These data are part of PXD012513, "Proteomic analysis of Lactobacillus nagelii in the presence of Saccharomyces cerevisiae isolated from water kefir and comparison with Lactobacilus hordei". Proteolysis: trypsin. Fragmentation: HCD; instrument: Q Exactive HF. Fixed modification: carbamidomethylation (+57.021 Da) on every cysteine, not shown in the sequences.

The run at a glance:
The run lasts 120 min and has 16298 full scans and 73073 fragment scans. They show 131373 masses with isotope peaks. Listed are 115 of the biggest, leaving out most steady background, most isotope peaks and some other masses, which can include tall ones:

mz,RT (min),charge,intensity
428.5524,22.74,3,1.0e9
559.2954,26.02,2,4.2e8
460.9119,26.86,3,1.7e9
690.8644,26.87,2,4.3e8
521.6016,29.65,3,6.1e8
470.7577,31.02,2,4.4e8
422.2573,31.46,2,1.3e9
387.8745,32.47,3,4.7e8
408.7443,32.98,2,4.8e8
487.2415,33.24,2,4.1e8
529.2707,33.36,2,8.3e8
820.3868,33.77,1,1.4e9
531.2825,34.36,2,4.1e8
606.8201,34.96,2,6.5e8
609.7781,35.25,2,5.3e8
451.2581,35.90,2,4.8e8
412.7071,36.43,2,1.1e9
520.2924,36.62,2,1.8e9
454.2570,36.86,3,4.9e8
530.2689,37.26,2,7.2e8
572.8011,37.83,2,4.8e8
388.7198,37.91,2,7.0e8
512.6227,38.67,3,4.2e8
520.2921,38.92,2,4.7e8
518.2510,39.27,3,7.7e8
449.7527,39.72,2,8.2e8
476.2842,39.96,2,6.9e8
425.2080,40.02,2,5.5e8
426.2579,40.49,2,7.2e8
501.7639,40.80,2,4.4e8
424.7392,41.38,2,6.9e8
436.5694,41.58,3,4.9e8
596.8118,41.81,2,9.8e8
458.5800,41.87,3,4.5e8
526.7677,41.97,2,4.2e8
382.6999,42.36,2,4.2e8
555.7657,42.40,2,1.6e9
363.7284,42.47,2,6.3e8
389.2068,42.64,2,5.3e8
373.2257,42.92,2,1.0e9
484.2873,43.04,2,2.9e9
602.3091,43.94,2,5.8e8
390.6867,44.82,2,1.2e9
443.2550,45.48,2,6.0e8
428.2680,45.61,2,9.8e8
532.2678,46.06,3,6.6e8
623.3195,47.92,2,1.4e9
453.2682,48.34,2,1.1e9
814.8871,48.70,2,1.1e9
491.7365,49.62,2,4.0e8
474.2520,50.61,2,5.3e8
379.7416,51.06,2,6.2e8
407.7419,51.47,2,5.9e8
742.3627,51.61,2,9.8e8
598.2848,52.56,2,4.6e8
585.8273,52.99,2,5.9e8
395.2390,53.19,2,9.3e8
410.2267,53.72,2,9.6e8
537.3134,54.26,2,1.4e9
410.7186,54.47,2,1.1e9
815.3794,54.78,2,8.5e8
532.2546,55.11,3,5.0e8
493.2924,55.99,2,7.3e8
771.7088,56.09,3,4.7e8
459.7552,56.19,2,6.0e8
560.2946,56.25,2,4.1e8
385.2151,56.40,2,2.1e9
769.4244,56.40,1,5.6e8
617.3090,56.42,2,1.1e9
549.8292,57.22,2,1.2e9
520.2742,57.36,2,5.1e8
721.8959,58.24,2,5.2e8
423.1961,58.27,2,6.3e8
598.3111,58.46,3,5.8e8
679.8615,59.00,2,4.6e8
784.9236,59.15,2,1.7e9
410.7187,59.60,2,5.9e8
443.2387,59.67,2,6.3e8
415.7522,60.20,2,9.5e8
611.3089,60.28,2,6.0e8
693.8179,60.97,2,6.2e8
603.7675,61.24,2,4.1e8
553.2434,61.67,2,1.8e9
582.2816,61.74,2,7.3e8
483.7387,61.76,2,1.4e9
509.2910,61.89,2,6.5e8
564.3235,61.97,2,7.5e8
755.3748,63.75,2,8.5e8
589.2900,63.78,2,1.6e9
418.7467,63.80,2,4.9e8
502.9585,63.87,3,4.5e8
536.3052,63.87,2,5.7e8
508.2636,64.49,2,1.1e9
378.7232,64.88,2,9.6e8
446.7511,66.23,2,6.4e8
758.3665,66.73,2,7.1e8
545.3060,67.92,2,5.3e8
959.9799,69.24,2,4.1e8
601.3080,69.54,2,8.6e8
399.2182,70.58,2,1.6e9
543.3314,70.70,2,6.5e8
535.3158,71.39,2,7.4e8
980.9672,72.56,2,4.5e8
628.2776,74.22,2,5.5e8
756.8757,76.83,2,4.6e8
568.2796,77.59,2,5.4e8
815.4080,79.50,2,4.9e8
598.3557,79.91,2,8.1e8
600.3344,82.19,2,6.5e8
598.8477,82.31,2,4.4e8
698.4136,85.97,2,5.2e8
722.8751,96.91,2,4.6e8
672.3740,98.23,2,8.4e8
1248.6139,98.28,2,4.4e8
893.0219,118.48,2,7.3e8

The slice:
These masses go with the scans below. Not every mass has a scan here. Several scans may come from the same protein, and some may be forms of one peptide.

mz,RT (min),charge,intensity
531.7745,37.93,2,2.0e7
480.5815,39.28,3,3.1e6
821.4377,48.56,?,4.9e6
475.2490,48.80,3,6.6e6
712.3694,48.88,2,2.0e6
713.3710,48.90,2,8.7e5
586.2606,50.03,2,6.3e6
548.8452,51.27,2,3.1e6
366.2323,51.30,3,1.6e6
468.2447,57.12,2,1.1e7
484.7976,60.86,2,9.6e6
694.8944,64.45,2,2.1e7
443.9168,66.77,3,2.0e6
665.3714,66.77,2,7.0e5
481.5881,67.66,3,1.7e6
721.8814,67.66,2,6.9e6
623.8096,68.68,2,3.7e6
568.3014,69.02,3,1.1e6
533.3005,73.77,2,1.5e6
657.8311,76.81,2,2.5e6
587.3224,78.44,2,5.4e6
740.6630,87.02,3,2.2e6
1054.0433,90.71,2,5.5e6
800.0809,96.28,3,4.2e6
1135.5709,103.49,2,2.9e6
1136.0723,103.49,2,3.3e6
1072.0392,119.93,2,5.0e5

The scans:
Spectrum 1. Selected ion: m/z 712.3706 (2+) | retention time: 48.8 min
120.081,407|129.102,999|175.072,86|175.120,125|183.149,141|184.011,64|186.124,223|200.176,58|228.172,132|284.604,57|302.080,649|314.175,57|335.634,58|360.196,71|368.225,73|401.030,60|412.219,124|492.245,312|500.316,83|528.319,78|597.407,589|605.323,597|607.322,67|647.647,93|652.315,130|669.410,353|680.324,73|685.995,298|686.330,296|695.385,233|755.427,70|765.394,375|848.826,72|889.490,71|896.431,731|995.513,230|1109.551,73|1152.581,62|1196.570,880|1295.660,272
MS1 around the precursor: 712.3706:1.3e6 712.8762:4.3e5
Identified fragments:
- y1 +R, 175.120
- y3 +QG, 360.196
- y5 +YE, 652.315
- y6 +L, 765.394
- y7 +M, 896.431
- y8 +V, 995.513
- y9 +N, 1109.551
- y10 +S, 1196.570
- y11 +V, 1295.660
- b2 +KV, 228.172
- b5 +SNV, 528.319
- b4-NH3, 412.219
- b7-NH3, 755.427
- a2, 200.176
Putative IDs: {"KVSNVMLYEQGR": 0.99}
Source protein: Phenylalanine--tRNA ligase beta subunit (pheT, A0A3Q8C9C8, Liquorilactobacillus hordei)

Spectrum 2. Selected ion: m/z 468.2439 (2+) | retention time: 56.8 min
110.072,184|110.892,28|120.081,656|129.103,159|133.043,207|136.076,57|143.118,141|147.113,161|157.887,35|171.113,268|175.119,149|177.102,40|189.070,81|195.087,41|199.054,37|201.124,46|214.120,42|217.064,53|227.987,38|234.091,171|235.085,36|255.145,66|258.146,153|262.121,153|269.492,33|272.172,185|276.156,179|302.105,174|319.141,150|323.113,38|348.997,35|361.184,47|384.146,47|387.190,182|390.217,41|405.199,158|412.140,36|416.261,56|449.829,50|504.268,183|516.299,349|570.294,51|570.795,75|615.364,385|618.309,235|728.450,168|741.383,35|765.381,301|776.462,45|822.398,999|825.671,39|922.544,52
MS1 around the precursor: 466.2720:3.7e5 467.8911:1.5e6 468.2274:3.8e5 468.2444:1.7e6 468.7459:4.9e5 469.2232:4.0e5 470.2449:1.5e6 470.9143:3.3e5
Identified fragments:
- y1 +K, 147.113
- y2 +E, 276.156
- y3 +E, 405.199
- y4 +V, 504.268
- y5 +N, 618.309
- y6 +F, 765.381
- y7 +G, 822.398
- b2 +LG, 171.113
- y1-H2O, 129.103
- y2-H2O, 258.146
- y3-H2O, 387.190
- a2, 143.118
- NV internal, 214.120
- FN internal, 262.121
- GFN internal, 319.141
- imm(F), 120.081
Putative IDs: {"LGFNVEEK": 0.99}
Source protein: Phenylalanine--tRNA ligase beta subunit (pheT, A0A3Q8C9C8, Liquorilactobacillus hordei)

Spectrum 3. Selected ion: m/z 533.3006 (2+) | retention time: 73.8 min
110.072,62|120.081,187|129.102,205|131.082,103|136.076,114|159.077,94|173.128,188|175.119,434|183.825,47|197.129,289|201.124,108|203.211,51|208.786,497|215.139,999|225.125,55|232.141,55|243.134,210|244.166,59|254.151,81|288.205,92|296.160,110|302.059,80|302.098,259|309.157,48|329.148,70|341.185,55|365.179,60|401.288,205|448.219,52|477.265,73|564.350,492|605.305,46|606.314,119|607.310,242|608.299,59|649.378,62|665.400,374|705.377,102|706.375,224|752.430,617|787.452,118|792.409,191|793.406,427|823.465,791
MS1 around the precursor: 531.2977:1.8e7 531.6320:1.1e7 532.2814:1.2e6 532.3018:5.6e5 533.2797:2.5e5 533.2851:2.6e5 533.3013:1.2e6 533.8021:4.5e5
Identified fragments:
- y1 +R, 175.119
- y2 +L, 288.205
- y3 +L, 401.288
- y4 +Y, 564.350
- y5 +T, 665.400
- y6 +S, 752.430
- y7 +A, 823.465
- b2 +EL, 243.134
- b2-H2O, 225.125
- b3-H2O, 296.160
- a2, 215.139
- AS-CO internal, 131.082
- AS internal, 159.077
- imm(Y), 136.076
Putative IDs: {"ELASTYLLR": 0.99}
Source protein: Phenylalanine--tRNA ligase beta subunit (pheT, A0A3Q8C9C8, Liquorilactobacillus hordei)

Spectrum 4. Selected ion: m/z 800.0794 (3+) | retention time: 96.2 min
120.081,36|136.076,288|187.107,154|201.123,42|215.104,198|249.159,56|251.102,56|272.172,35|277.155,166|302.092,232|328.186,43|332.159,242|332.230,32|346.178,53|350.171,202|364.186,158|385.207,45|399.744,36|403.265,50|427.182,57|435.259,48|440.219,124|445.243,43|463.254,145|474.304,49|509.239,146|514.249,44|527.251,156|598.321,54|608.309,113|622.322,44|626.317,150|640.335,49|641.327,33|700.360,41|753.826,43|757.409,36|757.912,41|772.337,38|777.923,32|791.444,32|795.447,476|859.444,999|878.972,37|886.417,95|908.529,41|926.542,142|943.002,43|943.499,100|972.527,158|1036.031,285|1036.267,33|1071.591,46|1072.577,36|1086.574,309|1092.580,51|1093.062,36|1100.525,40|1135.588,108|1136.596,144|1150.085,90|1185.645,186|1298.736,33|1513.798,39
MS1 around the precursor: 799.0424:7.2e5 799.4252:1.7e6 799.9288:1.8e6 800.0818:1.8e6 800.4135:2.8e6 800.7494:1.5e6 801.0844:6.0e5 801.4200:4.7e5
Identified fragments:
- y3 +GKK, 332.230
- y4 +A, 403.265
- y5 +A, 474.304
- y8++ +PNI, 399.744
- y9++ +A, 435.259
- y10 +G, 926.542
- y11 +C, 1086.574
- y12 +V, 1185.645
- y13 +I, 1298.736
- y15 +SQ, 1513.798
- y15++, 757.409
- y18++ +EEL, 943.002
- y20++ +GE, 1036.031
- y21++ +I, 1092.580
- y22++ +D, 1150.085
- b2 +VD, 215.104
- b3 +I, 328.186
- b4 +G, 385.207
- b5 +E, 514.249
- b7 +EE, 772.337
- b10 +LSQ, 1100.525
- a2, 187.107
- y15++ iso1, 757.912
Putative IDs: {"VDIGEEELSQIVCGAPNIAAGKK": 0.99}
Source protein: Phenylalanine--tRNA ligase beta subunit (pheT, A0A3Q8C9C8, Liquorilactobacillus hordei)

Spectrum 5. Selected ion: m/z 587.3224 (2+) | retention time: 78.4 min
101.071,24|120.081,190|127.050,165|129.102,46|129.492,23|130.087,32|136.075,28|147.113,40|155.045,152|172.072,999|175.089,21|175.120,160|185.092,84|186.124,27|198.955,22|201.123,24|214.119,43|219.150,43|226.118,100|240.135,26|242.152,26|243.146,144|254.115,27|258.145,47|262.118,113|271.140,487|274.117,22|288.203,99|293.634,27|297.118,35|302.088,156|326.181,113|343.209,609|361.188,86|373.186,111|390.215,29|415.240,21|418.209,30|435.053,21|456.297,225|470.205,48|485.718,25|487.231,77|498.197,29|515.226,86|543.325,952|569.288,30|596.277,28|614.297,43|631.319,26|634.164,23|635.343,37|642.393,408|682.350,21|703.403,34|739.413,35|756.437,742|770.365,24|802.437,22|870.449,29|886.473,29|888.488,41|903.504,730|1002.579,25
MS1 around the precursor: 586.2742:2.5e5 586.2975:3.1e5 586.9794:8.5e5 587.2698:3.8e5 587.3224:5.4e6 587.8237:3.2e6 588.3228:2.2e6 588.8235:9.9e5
Identified fragments:
- y1 +R, 175.120
- y3 +PA, 343.209
- y4 +I, 456.297
- y5 +S, 543.325
- y6 +V, 642.393
- y7 +N, 756.437
- y8 +F, 903.504
- y9 +V, 1002.579
- b2 +GN, 172.072
- b3 +V, 271.140
- b4 +F, 418.209
- b6 +NV, 631.319
- y3-NH3, 326.181
- y7-NH3, 739.413
- y8-NH3, 886.473
- b2-NH3, 155.045
- b3-NH3, 254.115
- b5-NH3, 515.226
- b6-NH3, 614.297
- a3, 243.146
- a4, 390.215
- NV-CO internal, 186.124
- SI internal, 201.123
- NV internal, 214.119
- FN internal, 262.118
- NVF internal, 361.188
- imm(F), 120.081
Putative IDs: {"GNVFNVSIPAR": 0.99}
Source protein: Phenylalanine--tRNA ligase beta subunit (pheT, A0A3Q8C9C8, Liquorilactobacillus hordei)

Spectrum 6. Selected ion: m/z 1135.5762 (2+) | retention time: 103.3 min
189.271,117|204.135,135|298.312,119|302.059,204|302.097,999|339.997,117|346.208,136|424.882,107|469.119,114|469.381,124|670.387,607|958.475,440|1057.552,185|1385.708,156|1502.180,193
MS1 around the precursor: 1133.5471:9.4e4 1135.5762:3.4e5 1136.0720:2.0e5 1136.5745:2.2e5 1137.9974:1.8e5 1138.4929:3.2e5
Relative to scan 4, this peptide measures about 128.08 Da lighter. Shifted by that mass: scan 4's y11 to 958.475 (y10 here), y12 to 1057.552 (y11 here), y15 to 1385.708 (y14 here).
Identified fragments:
- y2 +GK, 204.135
- y4 +AA, 346.208
- y7 +PNI, 670.387
- y10 +CGA, 958.475
- y11 +V, 1057.552
- y14 +SQI, 1385.708
Putative IDs: {"VDIGEEELSQIVCGAPNIAAGK": 0.90}
Source protein: Phenylalanine--tRNA ligase beta subunit (pheT, A0A3Q8C9C8, Liquorilactobacillus hordei)

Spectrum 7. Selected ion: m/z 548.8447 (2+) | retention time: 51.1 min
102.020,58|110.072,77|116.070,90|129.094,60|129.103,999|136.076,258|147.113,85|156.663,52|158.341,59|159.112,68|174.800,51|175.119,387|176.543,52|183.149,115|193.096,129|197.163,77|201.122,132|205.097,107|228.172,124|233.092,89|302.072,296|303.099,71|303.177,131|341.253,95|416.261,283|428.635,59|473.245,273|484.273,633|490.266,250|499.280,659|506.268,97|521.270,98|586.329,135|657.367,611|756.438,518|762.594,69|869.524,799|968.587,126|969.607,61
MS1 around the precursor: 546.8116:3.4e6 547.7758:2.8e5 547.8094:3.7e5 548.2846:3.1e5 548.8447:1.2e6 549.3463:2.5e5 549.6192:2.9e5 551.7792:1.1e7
Identified fragments:
- y1 +R, 175.119
- y4 +PNS, 473.245
- y5 +L, 586.329
- y6 +A, 657.367
- y7 +V, 756.438
- y8 +I, 869.524
- y9 +V, 968.587
- b2 +KV, 228.172
- b3 +I, 341.253
Putative IDs: {"KVIVALPNSR": 0.99}
Source protein: Phenylalanine--tRNA ligase beta subunit (pheT, A0A3Q8C9C8, Liquorilactobacillus hordei)

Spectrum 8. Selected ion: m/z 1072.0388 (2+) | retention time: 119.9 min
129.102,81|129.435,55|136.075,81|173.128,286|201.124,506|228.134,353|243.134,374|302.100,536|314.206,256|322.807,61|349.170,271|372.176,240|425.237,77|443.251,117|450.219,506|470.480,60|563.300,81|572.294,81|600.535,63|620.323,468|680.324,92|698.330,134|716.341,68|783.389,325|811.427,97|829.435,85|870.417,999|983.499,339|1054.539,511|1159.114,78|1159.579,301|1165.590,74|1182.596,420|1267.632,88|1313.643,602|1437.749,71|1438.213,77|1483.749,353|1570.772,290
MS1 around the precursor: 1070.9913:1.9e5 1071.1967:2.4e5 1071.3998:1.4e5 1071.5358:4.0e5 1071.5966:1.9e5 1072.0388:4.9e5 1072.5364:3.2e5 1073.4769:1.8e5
Identified fragments:
- y3 +SDK, 349.170
- y4 +T, 450.219
- y5 +L, 563.300
- y6 +G, 620.323
- y7 +Y, 783.389
- y8 +S, 870.417
- y9 +I, 983.499
- y10 +A, 1054.539
- y11 +Q, 1182.596
- y12 +M, 1313.643
- y14 +GL, 1483.749
- y15 +S, 1570.772
- b2 +SI, 201.124
- b3 +L, 314.206
- b4 +E, 443.251
- b5 +E, 572.294
- b7 +SG, 716.341
- b8 +L, 829.435
- b11 +MQA, 1159.579
- y1-H2O, 129.102
- y11-NH3, 1165.590
- b4-H2O, 425.237
- b7-H2O, 698.330
- b8-H2O, 811.427
- a2, 173.128
- LE internal, 243.134
- LEE internal, 372.176
- imm(Y), 136.075
Putative IDs: {"SILEESGLMQAISYGLTSDK as its M+1 isotope": 0.99}
Source protein: Phenylalanine--tRNA ligase beta subunit (pheT, A0A3Q8C9C8, Liquorilactobacillus hordei)

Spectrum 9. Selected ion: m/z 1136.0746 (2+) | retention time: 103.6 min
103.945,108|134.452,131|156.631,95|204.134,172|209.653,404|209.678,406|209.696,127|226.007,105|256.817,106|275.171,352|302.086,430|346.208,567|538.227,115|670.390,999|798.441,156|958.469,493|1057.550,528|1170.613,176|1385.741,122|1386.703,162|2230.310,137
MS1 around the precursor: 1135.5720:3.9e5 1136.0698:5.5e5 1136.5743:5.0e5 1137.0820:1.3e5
Identified fragments:
- y2 +GK, 204.134
- y3 +A, 275.171
- y4 +A, 346.208
- y7 +PNI, 670.390
- y9 +GA, 798.441
- y10 +C, 958.469
- y11 +V, 1057.550
- y12 +I, 1170.613
- y14 +SQ, 1385.741
Putative IDs: {"VDIGEEELSQIVCGAPNIAAGK as its M+1 isotope": 0.90}
Source protein: Phenylalanine--tRNA ligase beta subunit (pheT, A0A3Q8C9C8, Liquorilactobacillus hordei)

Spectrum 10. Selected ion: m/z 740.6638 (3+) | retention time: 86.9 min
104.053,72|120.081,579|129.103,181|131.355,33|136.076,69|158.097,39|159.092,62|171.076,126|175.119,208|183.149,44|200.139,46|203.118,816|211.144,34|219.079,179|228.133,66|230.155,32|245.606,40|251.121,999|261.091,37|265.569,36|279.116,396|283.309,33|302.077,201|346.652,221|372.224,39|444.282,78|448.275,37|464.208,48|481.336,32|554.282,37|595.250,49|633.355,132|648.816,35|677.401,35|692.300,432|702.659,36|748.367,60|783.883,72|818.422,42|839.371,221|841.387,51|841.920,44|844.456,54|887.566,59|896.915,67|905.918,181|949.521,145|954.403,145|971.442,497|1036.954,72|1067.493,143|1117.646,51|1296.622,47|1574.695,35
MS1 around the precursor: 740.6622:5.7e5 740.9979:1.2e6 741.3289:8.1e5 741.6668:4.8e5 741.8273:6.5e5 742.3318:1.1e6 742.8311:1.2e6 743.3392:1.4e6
Identified fragments:
- y1 +R, 175.119
- y4 +SSD, 464.208
- y5 +M, 595.250
- y6 +P, 692.300
- y6++, 346.652
- y7 +F, 839.371
- y8 +D, 954.403
- y9 +L, 1067.493
- y11 +TK, 1296.622
- y11++, 648.816
- y13++ +QA, 748.367
- y14++ +A, 783.883
- y15++ +D, 841.387
- y16++ +E, 905.918
- y17++ +M, 971.442
- y18++ +M, 1036.954
- b2 +FM, 279.116
- y16-H2O++, 896.915
- a2, 251.121
- MS internal, 219.079
- ME internal, 261.091
- imm(M), 104.053
- imm(F), 120.081
Putative IDs: {"FMMEDAQATKLDFPMSSDR": 0.99}
Source protein: Phenylalanine--tRNA ligase beta subunit (pheT, A0A3Q8C9C8, Liquorilactobacillus hordei)

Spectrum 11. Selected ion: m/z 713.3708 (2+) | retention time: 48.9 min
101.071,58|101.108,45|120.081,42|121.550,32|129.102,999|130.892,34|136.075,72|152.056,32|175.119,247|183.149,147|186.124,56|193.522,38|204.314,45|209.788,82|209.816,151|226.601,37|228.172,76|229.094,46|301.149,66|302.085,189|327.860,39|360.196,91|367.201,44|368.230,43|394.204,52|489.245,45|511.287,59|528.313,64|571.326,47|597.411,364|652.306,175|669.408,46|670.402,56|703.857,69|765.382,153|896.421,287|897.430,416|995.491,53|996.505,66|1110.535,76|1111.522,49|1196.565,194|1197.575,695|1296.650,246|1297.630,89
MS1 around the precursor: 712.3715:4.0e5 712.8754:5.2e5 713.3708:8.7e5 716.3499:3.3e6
Identified fragments:
- y1 +R, 175.119
- y3 +QG, 360.196
- y4 +E, 489.245
- y5 +Y, 652.306
- y6 +L, 765.382
- y7 +M, 896.421
- y8 +V, 995.491
- y10 +SN, 1196.565
- b2 +KV, 228.172
- b5 +SNV, 528.313
- b5-NH3, 511.287
- a1, 101.108
- precursor-NH3++, 703.857
- VSN internal, 301.149
- imm(Q), 101.071
- imm(Y), 136.075
- y7 iso1, 897.430
- y10 iso1, 1197.575
Putative IDs: {"KVSNVMLYEQGR as its M+2 isotope": 0.99}
Source protein: Phenylalanine--tRNA ligase beta subunit (pheT, A0A3Q8C9C8, Liquorilactobacillus hordei)

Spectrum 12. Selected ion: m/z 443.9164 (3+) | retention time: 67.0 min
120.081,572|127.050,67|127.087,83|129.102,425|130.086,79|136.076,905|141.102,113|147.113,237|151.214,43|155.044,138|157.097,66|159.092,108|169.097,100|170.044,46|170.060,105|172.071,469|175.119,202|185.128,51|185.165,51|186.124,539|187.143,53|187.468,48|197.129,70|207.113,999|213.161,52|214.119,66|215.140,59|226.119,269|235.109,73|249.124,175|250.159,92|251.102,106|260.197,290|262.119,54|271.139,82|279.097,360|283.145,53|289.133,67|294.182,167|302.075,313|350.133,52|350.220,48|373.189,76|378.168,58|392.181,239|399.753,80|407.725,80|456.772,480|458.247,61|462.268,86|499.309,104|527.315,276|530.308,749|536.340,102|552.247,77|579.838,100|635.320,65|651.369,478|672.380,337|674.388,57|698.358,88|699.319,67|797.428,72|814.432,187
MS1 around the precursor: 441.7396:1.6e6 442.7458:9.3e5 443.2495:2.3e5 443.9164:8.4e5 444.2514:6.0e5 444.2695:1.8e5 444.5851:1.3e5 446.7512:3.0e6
Relative to scan 5, the neutral mass is about 156.10 Da heavier. Recurring here: scan 5's b2, b3 and y1. Shifted by that mass: scan 5's y3 to 499.309 (y4 here).
Identified fragments:
- y1 +R, 175.119
- y4 +PAR, 499.309
- y4++, 250.159
- y6++ +SI, 350.220
- y7++ +V, 399.753
- y8++ +N, 456.772
- y9++ +F, 530.308
- y10++ +V, 579.838
- b2 +GN, 172.071
- b3 +V, 271.139
- b2-NH3, 155.044
- imm(F), 120.081
Putative IDs: {"GNVFNVSIPARR": 0.99}
Source protein: Phenylalanine--tRNA ligase beta subunit (pheT, A0A3Q8C9C8, Liquorilactobacillus hordei)

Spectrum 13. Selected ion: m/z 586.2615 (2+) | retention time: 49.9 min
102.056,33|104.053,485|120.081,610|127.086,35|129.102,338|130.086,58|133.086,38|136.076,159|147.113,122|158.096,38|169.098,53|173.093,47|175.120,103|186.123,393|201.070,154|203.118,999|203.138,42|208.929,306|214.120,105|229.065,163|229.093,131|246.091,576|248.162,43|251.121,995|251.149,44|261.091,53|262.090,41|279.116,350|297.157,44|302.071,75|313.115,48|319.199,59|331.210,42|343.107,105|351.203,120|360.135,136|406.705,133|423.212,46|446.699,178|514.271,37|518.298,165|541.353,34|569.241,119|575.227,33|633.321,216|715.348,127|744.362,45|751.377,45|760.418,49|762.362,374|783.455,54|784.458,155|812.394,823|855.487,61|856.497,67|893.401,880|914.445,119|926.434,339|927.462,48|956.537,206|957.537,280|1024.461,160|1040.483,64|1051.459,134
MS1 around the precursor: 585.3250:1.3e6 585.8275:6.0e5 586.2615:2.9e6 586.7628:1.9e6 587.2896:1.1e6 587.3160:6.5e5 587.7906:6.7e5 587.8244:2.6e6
Identified fragments:
- y1 +K, 147.113
- y2 +T, 248.162
- y3 +A, 319.199
- y5 +AQ, 518.298
- y6 +D, 633.321
- y7 +E, 762.362
- y8 +M, 893.401
- y9 +M, 1024.461
- b2 +FM, 279.116
- y1-H2O, 129.102
- y1-NH3, 130.086
- y7-H2O, 744.362
- a2, 251.121
- imm(E), 102.056
- imm(M), 104.053
- imm(F), 120.081
Putative IDs: {"FMMEDAQATK": 0.99}
Source protein: Phenylalanine--tRNA ligase beta subunit (pheT, A0A3Q8C9C8, Liquorilactobacillus hordei)

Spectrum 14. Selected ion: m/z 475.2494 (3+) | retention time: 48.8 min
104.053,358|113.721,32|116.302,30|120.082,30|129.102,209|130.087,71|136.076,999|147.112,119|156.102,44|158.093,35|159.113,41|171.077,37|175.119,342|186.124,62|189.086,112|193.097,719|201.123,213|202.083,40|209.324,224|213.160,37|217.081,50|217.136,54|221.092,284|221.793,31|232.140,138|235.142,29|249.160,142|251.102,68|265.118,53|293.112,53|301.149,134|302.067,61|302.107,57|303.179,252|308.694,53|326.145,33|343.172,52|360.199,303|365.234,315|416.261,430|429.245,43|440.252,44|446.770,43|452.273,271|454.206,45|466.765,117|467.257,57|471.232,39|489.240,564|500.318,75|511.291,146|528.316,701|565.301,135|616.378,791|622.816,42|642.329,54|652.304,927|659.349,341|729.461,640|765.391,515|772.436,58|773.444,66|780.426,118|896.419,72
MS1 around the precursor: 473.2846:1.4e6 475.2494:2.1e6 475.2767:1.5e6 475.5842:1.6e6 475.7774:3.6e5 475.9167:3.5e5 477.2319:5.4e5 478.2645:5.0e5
The same neutral mass as scan 1, at another charge and at about the same time. Shared peaks include that scan's b5, y1, y3, y5 and y6.
Identified fragments:
- y1 +R, 175.119
- y2 +G, 232.140
- y3 +Q, 360.199
- y4 +E, 489.240
- y5 +Y, 652.304
- y6 +L, 765.391
- b4, 429.245
- b5 +V, 528.316
- b6 +M, 659.349
- b7 +L, 772.436
- y1-NH3, 158.093
- y3-NH3, 343.172
- y4-H2O, 471.232
- b5-NH3, 511.291
- b6-NH3, 642.329
- a5, 500.318
- SN internal, 202.083
- YE-CO internal, 265.118
- YE internal, 293.112
- VSN internal, 301.149
- imm(M), 104.053
- imm(Y), 136.076
Putative IDs: {"KVSNVMLYEQGR": 0.99}
Source protein: Phenylalanine--tRNA ligase beta subunit (pheT, A0A3Q8C9C8, Liquorilactobacillus hordei)

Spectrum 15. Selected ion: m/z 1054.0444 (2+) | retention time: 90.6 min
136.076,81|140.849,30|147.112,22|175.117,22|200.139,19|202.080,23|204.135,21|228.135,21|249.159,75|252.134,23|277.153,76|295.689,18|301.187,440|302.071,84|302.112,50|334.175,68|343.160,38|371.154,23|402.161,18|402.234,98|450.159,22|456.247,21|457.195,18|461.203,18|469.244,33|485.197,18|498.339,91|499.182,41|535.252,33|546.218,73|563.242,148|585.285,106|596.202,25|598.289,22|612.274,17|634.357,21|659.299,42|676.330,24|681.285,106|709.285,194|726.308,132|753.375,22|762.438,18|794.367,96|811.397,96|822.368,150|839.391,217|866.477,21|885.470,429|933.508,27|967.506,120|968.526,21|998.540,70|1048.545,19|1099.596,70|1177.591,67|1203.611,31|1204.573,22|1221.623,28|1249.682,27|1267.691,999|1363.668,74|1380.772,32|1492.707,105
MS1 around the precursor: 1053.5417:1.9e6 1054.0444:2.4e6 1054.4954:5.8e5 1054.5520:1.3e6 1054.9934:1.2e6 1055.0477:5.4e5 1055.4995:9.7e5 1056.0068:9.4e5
Identified fragments:
- y1 +K, 147.112
- y2 +G, 204.135
- y3 +P, 301.187
- y4 +T, 402.234
- y9, 885.470
- y10 +L, 998.540
- y11 +T, 1099.596
- y13 +PA, 1267.691
- y13++, 634.357
- y14 +L, 1380.772
- b2 +IY, 277.153
- b3 +G, 334.175
- b5 +YD, 612.274
- b6 +N, 726.308
- b7 +L, 839.391
- b11, 1221.623
- y13-H2O, 1249.682
- b6-NH3, 709.285
- b7-NH3, 822.368
- b11-H2O, 1203.611
- b11-NH3, 1204.573
- a2, 249.159
- a7, 811.397
- NL-CO internal, 200.139
- NL internal, 228.135
- DNL internal, 343.160
- PSGE internal, 371.154
- GYDN internal, 450.159
- YGYD internal, 499.182
- PSGELT internal, 585.285
- imm(Y), 136.076
Putative IDs: {"IYGYDNLPATLPSGELTPGK as its M+1 isotope": 0.99}
Source protein: Phenylalanine--tRNA ligase beta subunit (pheT, A0A3Q8C9C8, Liquorilactobacillus hordei)

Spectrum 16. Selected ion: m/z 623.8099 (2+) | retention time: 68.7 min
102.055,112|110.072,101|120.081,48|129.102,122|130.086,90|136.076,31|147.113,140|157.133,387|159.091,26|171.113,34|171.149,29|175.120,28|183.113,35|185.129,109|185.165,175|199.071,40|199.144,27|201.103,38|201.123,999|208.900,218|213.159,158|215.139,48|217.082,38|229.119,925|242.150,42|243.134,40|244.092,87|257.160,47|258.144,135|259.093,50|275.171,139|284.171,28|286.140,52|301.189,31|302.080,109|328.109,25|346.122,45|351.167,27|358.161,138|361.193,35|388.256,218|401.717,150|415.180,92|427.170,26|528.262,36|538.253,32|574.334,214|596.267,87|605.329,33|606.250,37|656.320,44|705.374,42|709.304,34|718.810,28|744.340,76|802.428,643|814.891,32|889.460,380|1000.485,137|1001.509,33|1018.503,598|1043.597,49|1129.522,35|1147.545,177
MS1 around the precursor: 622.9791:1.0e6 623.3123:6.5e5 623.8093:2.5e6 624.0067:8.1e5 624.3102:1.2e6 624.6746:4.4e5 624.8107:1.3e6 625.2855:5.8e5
Identified fragments:
- y1 +K, 147.113
- y2 +Q, 275.171
- y3 +L, 388.256
- y4 +W, 574.334
- y5 +M, 705.374
- y6 +P, 802.428
- y6++, 401.717
- y7 +S, 889.460
- y8 +E, 1018.503
- y9 +E, 1147.545
- b2 +VE, 229.119
- b3 +E, 358.161
- y1-H2O, 129.102
- y1-NH3, 130.086
- y2-H2O, 257.160
- y2-NH3, 258.144
- y8-H2O, 1000.485
- a2, 201.123
- ES-H2O internal, 199.071
- ES internal, 217.082
- LQ internal, 242.150
- EE internal, 259.093
- EES internal, 346.122
- PMW internal, 415.180
- PMWL internal, 528.262
- PMWLQ internal, 656.320
- imm(E), 102.055
- imm(W), 159.091
Putative IDs: {"VEESPMWLQK": 0.99}
Source protein: Phenylalanine--tRNA ligase beta subunit (pheT, A0A3Q8C9C8, Liquorilactobacillus hordei)

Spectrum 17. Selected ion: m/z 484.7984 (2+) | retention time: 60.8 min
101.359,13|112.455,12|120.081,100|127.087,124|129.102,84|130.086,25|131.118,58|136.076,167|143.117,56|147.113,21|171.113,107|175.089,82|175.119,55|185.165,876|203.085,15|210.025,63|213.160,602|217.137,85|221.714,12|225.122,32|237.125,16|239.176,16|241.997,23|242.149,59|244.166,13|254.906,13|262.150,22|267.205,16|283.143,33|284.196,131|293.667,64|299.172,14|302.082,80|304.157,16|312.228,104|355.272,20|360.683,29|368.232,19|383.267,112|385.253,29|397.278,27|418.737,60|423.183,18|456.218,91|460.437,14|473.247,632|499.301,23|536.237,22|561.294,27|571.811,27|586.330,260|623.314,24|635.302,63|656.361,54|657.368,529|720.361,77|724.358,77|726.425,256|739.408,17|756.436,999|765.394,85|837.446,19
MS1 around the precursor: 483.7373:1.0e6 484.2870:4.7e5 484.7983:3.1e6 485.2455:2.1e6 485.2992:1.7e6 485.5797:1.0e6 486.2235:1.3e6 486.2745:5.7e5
Compared with scan 7, this peptide measures about 128.09 Da lighter. Shared peaks include that scan's y1, y4, y5, y6 and y7. Shifted by that mass: scan 7's b3 to 213.160 (b2 here).
Identified fragments:
- y1 +R, 175.119
- y2 +S, 262.150
- y4 +PN, 473.247
- y4++, 237.125
- y5 +L, 586.330
- y5++, 293.667
- y6 +A, 657.368
- y7 +V, 756.436
- b2 +VI, 213.160
- b3 +V, 312.228
- b4 +A, 383.267
- y4-NH3, 456.218
- y7-NH3, 739.408
- a2, 185.165
- a4, 355.272
- VA-CO internal, 143.117
- VA internal, 171.113
- IVA internal, 284.196
- IVAL internal, 397.278
Putative IDs: {"VIVALPNSR": 0.99}
Source protein: Phenylalanine--tRNA ligase beta subunit (pheT, A0A3Q8C9C8, Liquorilactobacillus hordei)

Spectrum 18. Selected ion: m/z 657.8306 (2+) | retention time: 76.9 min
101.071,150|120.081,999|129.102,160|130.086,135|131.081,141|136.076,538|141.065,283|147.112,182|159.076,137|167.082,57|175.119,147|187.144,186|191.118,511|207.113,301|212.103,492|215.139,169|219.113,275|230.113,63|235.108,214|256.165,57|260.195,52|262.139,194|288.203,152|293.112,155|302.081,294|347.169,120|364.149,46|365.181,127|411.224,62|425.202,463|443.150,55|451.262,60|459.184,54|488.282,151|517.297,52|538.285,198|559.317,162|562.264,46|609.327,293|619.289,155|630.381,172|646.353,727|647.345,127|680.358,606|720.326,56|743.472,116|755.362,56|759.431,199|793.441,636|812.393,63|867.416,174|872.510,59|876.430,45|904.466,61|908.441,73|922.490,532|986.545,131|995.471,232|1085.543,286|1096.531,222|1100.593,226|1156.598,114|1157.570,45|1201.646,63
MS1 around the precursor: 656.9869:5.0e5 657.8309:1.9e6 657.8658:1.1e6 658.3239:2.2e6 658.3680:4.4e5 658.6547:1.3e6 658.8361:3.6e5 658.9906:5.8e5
Identified fragments:
- y1 +K, 147.112
- y2 +D, 262.139
- y3 +Y, 425.202
- y4 +I, 538.285
- y5 +A, 609.327
- y6 +A, 680.358
- y7 +L, 793.441
- y8 +E, 922.490
- y9 +Y, 1085.543
- b2 +GT, 159.076
- b3 +A, 230.113
- y1-H2O, 129.102
- y1-NH3, 130.086
- y8-H2O, 904.466
- b2-H2O, 141.065
- b3-H2O, 212.103
- a2, 131.081
- AY-CO internal, 207.113
- AY internal, 235.108
- LAA internal, 256.165
- YE internal, 293.112
- AYE internal, 364.149
- imm(Y), 136.076
Putative IDs: {"GTAYELAAIYDK": 0.99}
Source protein: Phenylalanine--tRNA ligase beta subunit (pheT, A0A3Q8C9C8, Liquorilactobacillus hordei)
Likely co-fragmented peptide: ITNNELLEQLK, 2+, precursor 657.87. Ions: b2 215.139, y2 260.195, y4 517.297, y5 630.381, y7 872.510, y8 986.545, y9 1100.593, y10 1201.646

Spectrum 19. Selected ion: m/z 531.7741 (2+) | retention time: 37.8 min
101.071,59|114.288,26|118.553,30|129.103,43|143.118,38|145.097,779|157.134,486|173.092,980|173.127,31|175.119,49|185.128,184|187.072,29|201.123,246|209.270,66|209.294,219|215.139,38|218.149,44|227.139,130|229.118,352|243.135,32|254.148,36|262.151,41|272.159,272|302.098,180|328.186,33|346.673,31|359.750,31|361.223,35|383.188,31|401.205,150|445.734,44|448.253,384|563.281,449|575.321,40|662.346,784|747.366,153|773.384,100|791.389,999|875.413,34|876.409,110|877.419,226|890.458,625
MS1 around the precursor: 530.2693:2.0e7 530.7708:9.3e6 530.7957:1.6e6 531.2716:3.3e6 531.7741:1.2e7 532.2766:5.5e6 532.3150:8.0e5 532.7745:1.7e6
Identified fragments:
- y1 +R, 175.119
- y2 +S, 262.151
- y3 +V, 361.223
- y4 +S, 448.253
- y5 +D, 563.281
- y6 +V, 662.346
- y7 +E, 791.389
- y8 +V, 890.458
- y8++, 445.734
- b2 +TA, 173.092
- b3 +V, 272.159
- b4 +E, 401.205
- y7-H2O, 773.384
- b3-H2O, 254.148
- b4-H2O, 383.188
- a2, 145.097
- VE-CO internal, 201.123
- VE internal, 229.118
- VEV internal, 328.186
Putative IDs: {"TAVEVDSVSR": 0.99}
Source protein: Phenylalanine--tRNA ligase beta subunit (pheT, A0A3Q8C9C8, Liquorilactobacillus hordei)

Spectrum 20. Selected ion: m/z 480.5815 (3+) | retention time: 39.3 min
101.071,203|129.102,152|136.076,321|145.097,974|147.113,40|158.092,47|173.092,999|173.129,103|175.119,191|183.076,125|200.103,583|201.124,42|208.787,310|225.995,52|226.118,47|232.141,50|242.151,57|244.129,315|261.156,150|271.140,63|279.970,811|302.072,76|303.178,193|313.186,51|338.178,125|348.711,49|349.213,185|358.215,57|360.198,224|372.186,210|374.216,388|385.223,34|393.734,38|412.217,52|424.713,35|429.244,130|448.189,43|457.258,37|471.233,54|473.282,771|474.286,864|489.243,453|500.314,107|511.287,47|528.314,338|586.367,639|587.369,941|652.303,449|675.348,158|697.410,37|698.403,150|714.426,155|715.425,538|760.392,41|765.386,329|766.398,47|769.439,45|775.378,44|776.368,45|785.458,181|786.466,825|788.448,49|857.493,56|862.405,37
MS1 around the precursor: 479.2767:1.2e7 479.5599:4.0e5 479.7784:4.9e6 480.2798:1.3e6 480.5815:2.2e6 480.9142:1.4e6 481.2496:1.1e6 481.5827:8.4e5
Relative to scan 1, the neutral mass is about 16.00 Da heavier. Shared peaks include scan 1's b5, y1, y3, y5 and y6.
Identified fragments:
- y1 +R, 175.119
- y2 +G, 232.141
- y3 +Q, 360.198
- y4 +E, 489.243
- y5 +Y, 652.303
- y6 +L, 765.386
- b4, 429.244
- b5 +V, 528.314
- b6 +M(ox), 675.348
- b6++, 338.178
- y1-NH3, 158.092
- y4-H2O, 471.233
- b4-NH3, 412.217
- b5-NH3, 511.287
- SNVM(ox) internal, 448.189
- imm(Q), 101.071
- imm(Y), 136.076
Putative IDs: {"KVSNVM(ox)LYEQGR": 0.99}
Source protein: Phenylalanine--tRNA ligase beta subunit (pheT, A0A3Q8C9C8, Liquorilactobacillus hordei)
Likely co-fragmented peptide: TAAQIVAGAR, 2+, precursor 479.28. Ions: b2 173.092, b3 244.129, y3 303.178, b4 372.186, y4 374.216, y5 473.282, y6 586.367, y7 714.426, y8 785.458

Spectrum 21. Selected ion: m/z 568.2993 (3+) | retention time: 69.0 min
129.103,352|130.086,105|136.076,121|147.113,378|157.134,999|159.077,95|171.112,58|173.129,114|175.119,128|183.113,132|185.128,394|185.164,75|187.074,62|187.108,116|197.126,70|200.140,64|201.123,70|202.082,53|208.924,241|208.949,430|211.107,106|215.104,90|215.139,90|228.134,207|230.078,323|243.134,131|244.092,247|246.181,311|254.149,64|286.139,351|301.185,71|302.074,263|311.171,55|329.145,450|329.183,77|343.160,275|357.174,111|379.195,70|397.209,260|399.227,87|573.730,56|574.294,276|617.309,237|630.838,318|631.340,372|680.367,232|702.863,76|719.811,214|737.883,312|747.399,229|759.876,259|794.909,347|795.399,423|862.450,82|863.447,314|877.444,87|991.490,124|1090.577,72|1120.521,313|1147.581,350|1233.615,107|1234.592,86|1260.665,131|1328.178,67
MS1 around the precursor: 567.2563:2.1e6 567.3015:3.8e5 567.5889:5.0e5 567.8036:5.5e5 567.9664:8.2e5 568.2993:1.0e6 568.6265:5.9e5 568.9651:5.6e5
Identified fragments:
- y1 +K, 147.113
- y2 +V, 246.181
- y10, 1147.581
- y10++, 574.294
- y11 +L, 1260.665
- y11++, 630.838
- y12++ +V, 680.367
- y13++ +D, 737.883
- y14++ +N, 794.909
- b2 +IN, 228.134
- b3 +D, 343.160
- y1-H2O, 129.103
- y1-NH3, 130.086
- b2-NH3, 211.107
- a2, 200.140
- NDV internal, 329.145
- y11++ iso1, 631.340
Putative IDs: {"INDVLGTELKDEEVK as its M+1 isotope": 0.99}
Source protein: Phenylalanine--tRNA ligase beta subunit (pheT, A0A3Q8C9C8, Liquorilactobacillus hordei)

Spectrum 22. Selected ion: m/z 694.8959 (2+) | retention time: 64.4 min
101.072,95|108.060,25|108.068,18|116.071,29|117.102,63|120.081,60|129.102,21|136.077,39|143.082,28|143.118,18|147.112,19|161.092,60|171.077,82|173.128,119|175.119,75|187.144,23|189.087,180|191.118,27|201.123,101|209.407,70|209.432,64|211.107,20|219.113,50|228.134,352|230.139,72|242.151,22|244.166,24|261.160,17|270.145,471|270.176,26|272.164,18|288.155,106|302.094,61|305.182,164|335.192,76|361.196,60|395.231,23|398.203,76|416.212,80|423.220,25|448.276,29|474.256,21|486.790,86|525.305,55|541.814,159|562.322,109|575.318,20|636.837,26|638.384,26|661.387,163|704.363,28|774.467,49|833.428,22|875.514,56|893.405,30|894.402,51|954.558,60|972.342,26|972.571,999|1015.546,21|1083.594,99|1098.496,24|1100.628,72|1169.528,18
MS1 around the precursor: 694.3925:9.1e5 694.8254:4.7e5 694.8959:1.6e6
Identified fragments:
- y1 +K, 147.112
- y3 +ST, 335.192
- y4 +I, 448.276
- y5 +N, 562.322
- y6 +V, 661.387
- y7 +I, 774.467
- y8 +T, 875.514
- y9 +P, 972.571
- y9++, 486.790
- y10 +Q, 1100.628
- b2 +ST, 189.087
- b3 +V, 288.155
- b4 +Q, 416.212
- y1-H2O, 129.102
- y9-H2O, 954.558
- y10-NH3, 1083.594
- y10-H2O++, 541.814
- b2-H2O, 171.077
- b3-H2O, 270.145
- b4-H2O, 398.203
- a2, 161.092
- TV-CO internal, 173.128
- TV internal, 201.123
- VQ internal, 228.134
- PTIVN internal, 525.305
- PTIVNI internal, 638.384
- imm(Q), 101.072
Putative IDs: {"STVQPTIVNISTK as its M+1 isotope": 0.99}
Source protein: Phenylalanine--tRNA ligase beta subunit (pheT, A0A3Q8C9C8, Liquorilactobacillus hordei)

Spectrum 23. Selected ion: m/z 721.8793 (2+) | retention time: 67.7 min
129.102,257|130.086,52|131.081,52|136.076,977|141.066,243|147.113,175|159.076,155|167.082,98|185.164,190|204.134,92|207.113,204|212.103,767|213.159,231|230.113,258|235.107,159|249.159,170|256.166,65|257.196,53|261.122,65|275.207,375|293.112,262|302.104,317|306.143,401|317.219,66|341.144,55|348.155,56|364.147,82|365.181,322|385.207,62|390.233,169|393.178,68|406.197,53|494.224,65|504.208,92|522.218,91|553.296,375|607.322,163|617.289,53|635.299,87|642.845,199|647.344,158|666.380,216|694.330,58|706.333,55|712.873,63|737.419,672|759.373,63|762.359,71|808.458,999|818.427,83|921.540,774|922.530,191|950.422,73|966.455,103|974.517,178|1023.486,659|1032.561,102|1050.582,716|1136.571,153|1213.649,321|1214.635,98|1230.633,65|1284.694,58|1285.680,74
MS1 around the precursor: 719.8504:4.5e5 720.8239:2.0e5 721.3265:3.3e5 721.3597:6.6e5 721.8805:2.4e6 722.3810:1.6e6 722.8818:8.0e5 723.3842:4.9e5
Relative to scan 18, the neutral mass is about 128.10 Da heavier. Shared peaks include that scan's b2, b3 and y1. Moved by the same mass: that scan's y2 to 390.233 (y3 here), y3 to 553.296 (y4 here), y4 to 666.380 (y5 here), y5 to 737.419 (y6 here), y6 to 808.458 (y7 here).
Identified fragments:
- y1 +K, 147.113
- y2 +K, 275.207
- y3 +D, 390.233
- y4 +Y, 553.296
- y5 +I, 666.380
- y6 +A, 737.419
- y7 +A, 808.458
- y8 +L, 921.540
- y9 +E, 1050.582
- y10 +Y, 1213.649
- y10++, 607.322
- y11 +A, 1284.694
- y11++, 642.845
- b2 +GT, 159.076
- b3 +A, 230.113
- b4 +Y, 393.178
- b5 +E, 522.218
- b6 +L, 635.299
- b7 +A, 706.333
- y1-H2O, 129.102
- y1-NH3, 130.086
- y2-H2O, 257.196
- y9-H2O, 1032.561
- b2-H2O, 141.066
- b3-H2O, 212.103
- b5-H2O, 504.208
- b6-H2O, 617.289
- b8-H2O, 759.373
- a2, 131.081
- a4, 365.181
- a5, 494.224
- precursor-H2O++, 712.873
- AY-CO internal, 207.113
- AY internal, 235.107
- LAA internal, 256.166
- YE internal, 293.112
- AYE internal, 364.147
- ELAA internal, 385.207
- YEL internal, 406.197
- imm(Y), 136.076
Putative IDs: {"GTAYELAAIYDKK": 0.99}
Source protein: Phenylalanine--tRNA ligase beta subunit (pheT, A0A3Q8C9C8, Liquorilactobacillus hordei)
Likely co-fragmented peptide: LVAGQGVGDETVIGK, 2+, precursor 721.89. Ions: y2 204.134, b2 213.159, y3 317.219, y8 818.427, y10 974.517, y13 1230.633

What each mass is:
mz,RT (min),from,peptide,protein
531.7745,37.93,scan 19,TAVEVDSVSR,pheT
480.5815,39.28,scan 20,KVSNVM(ox)LYEQGR,pheT
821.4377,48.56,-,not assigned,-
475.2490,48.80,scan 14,KVSNVMLYEQGR,pheT
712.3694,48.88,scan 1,KVSNVMLYEQGR,pheT
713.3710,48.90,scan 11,KVSNVMLYEQGR as its M+2 isotope,pheT
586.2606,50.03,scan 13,FMMEDAQATK,pheT
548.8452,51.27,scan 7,KVIVALPNSR,pheT
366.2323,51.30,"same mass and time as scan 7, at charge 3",KVIVALPNSR,pheT
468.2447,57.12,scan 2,LGFNVEEK,pheT
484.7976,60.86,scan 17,VIVALPNSR,pheT
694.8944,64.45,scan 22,STVQPTIVNISTK as its M+1 isotope,pheT
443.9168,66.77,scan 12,GNVFNVSIPARR,pheT
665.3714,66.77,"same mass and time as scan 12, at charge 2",GNVFNVSIPARR,pheT
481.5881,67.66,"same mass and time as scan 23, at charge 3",GTAYELAAIYDKK,pheT
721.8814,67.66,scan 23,GTAYELAAIYDKK,pheT
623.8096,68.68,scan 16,VEESPMWLQK,pheT
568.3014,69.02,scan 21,INDVLGTELKDEEVK as its M+1 isotope,pheT
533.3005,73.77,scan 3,ELASTYLLR,pheT
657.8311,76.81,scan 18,GTAYELAAIYDK,pheT
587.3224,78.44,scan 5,GNVFNVSIPAR,pheT
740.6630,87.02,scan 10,FMMEDAQATKLDFPMSSDR,pheT
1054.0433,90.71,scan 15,IYGYDNLPATLPSGELTPGK as its M+1 isotope,pheT
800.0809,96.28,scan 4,VDIGEEELSQIVCGAPNIAAGKK,pheT
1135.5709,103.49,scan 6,VDIGEEELSQIVCGAPNIAAGK,pheT
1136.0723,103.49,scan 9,VDIGEEELSQIVCGAPNIAAGK as its M+1 isotope,pheT
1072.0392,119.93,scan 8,SILEESGLMQAISYGLTSDK as its M+1 isotope,pheT

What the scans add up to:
- Scans 1, 2, 3, 4, 5, 6, 7, 8, 9, 10, 11, 12, 13, 14, 15, 16, 17, 18, 19, 20, 21, 22 and 23: 19 peptides of Phenylalanine--tRNA ligase beta subunit (pheT, A0A3Q8C9C8, Liquorilactobacillus hordei). These scans cover residues 28-37, 67-98, 180-192, 219-227, 234-243, 406-418, 420-434, 440-459, 475-494, 507-526, 531-549 and 571-582 of its 802 residues.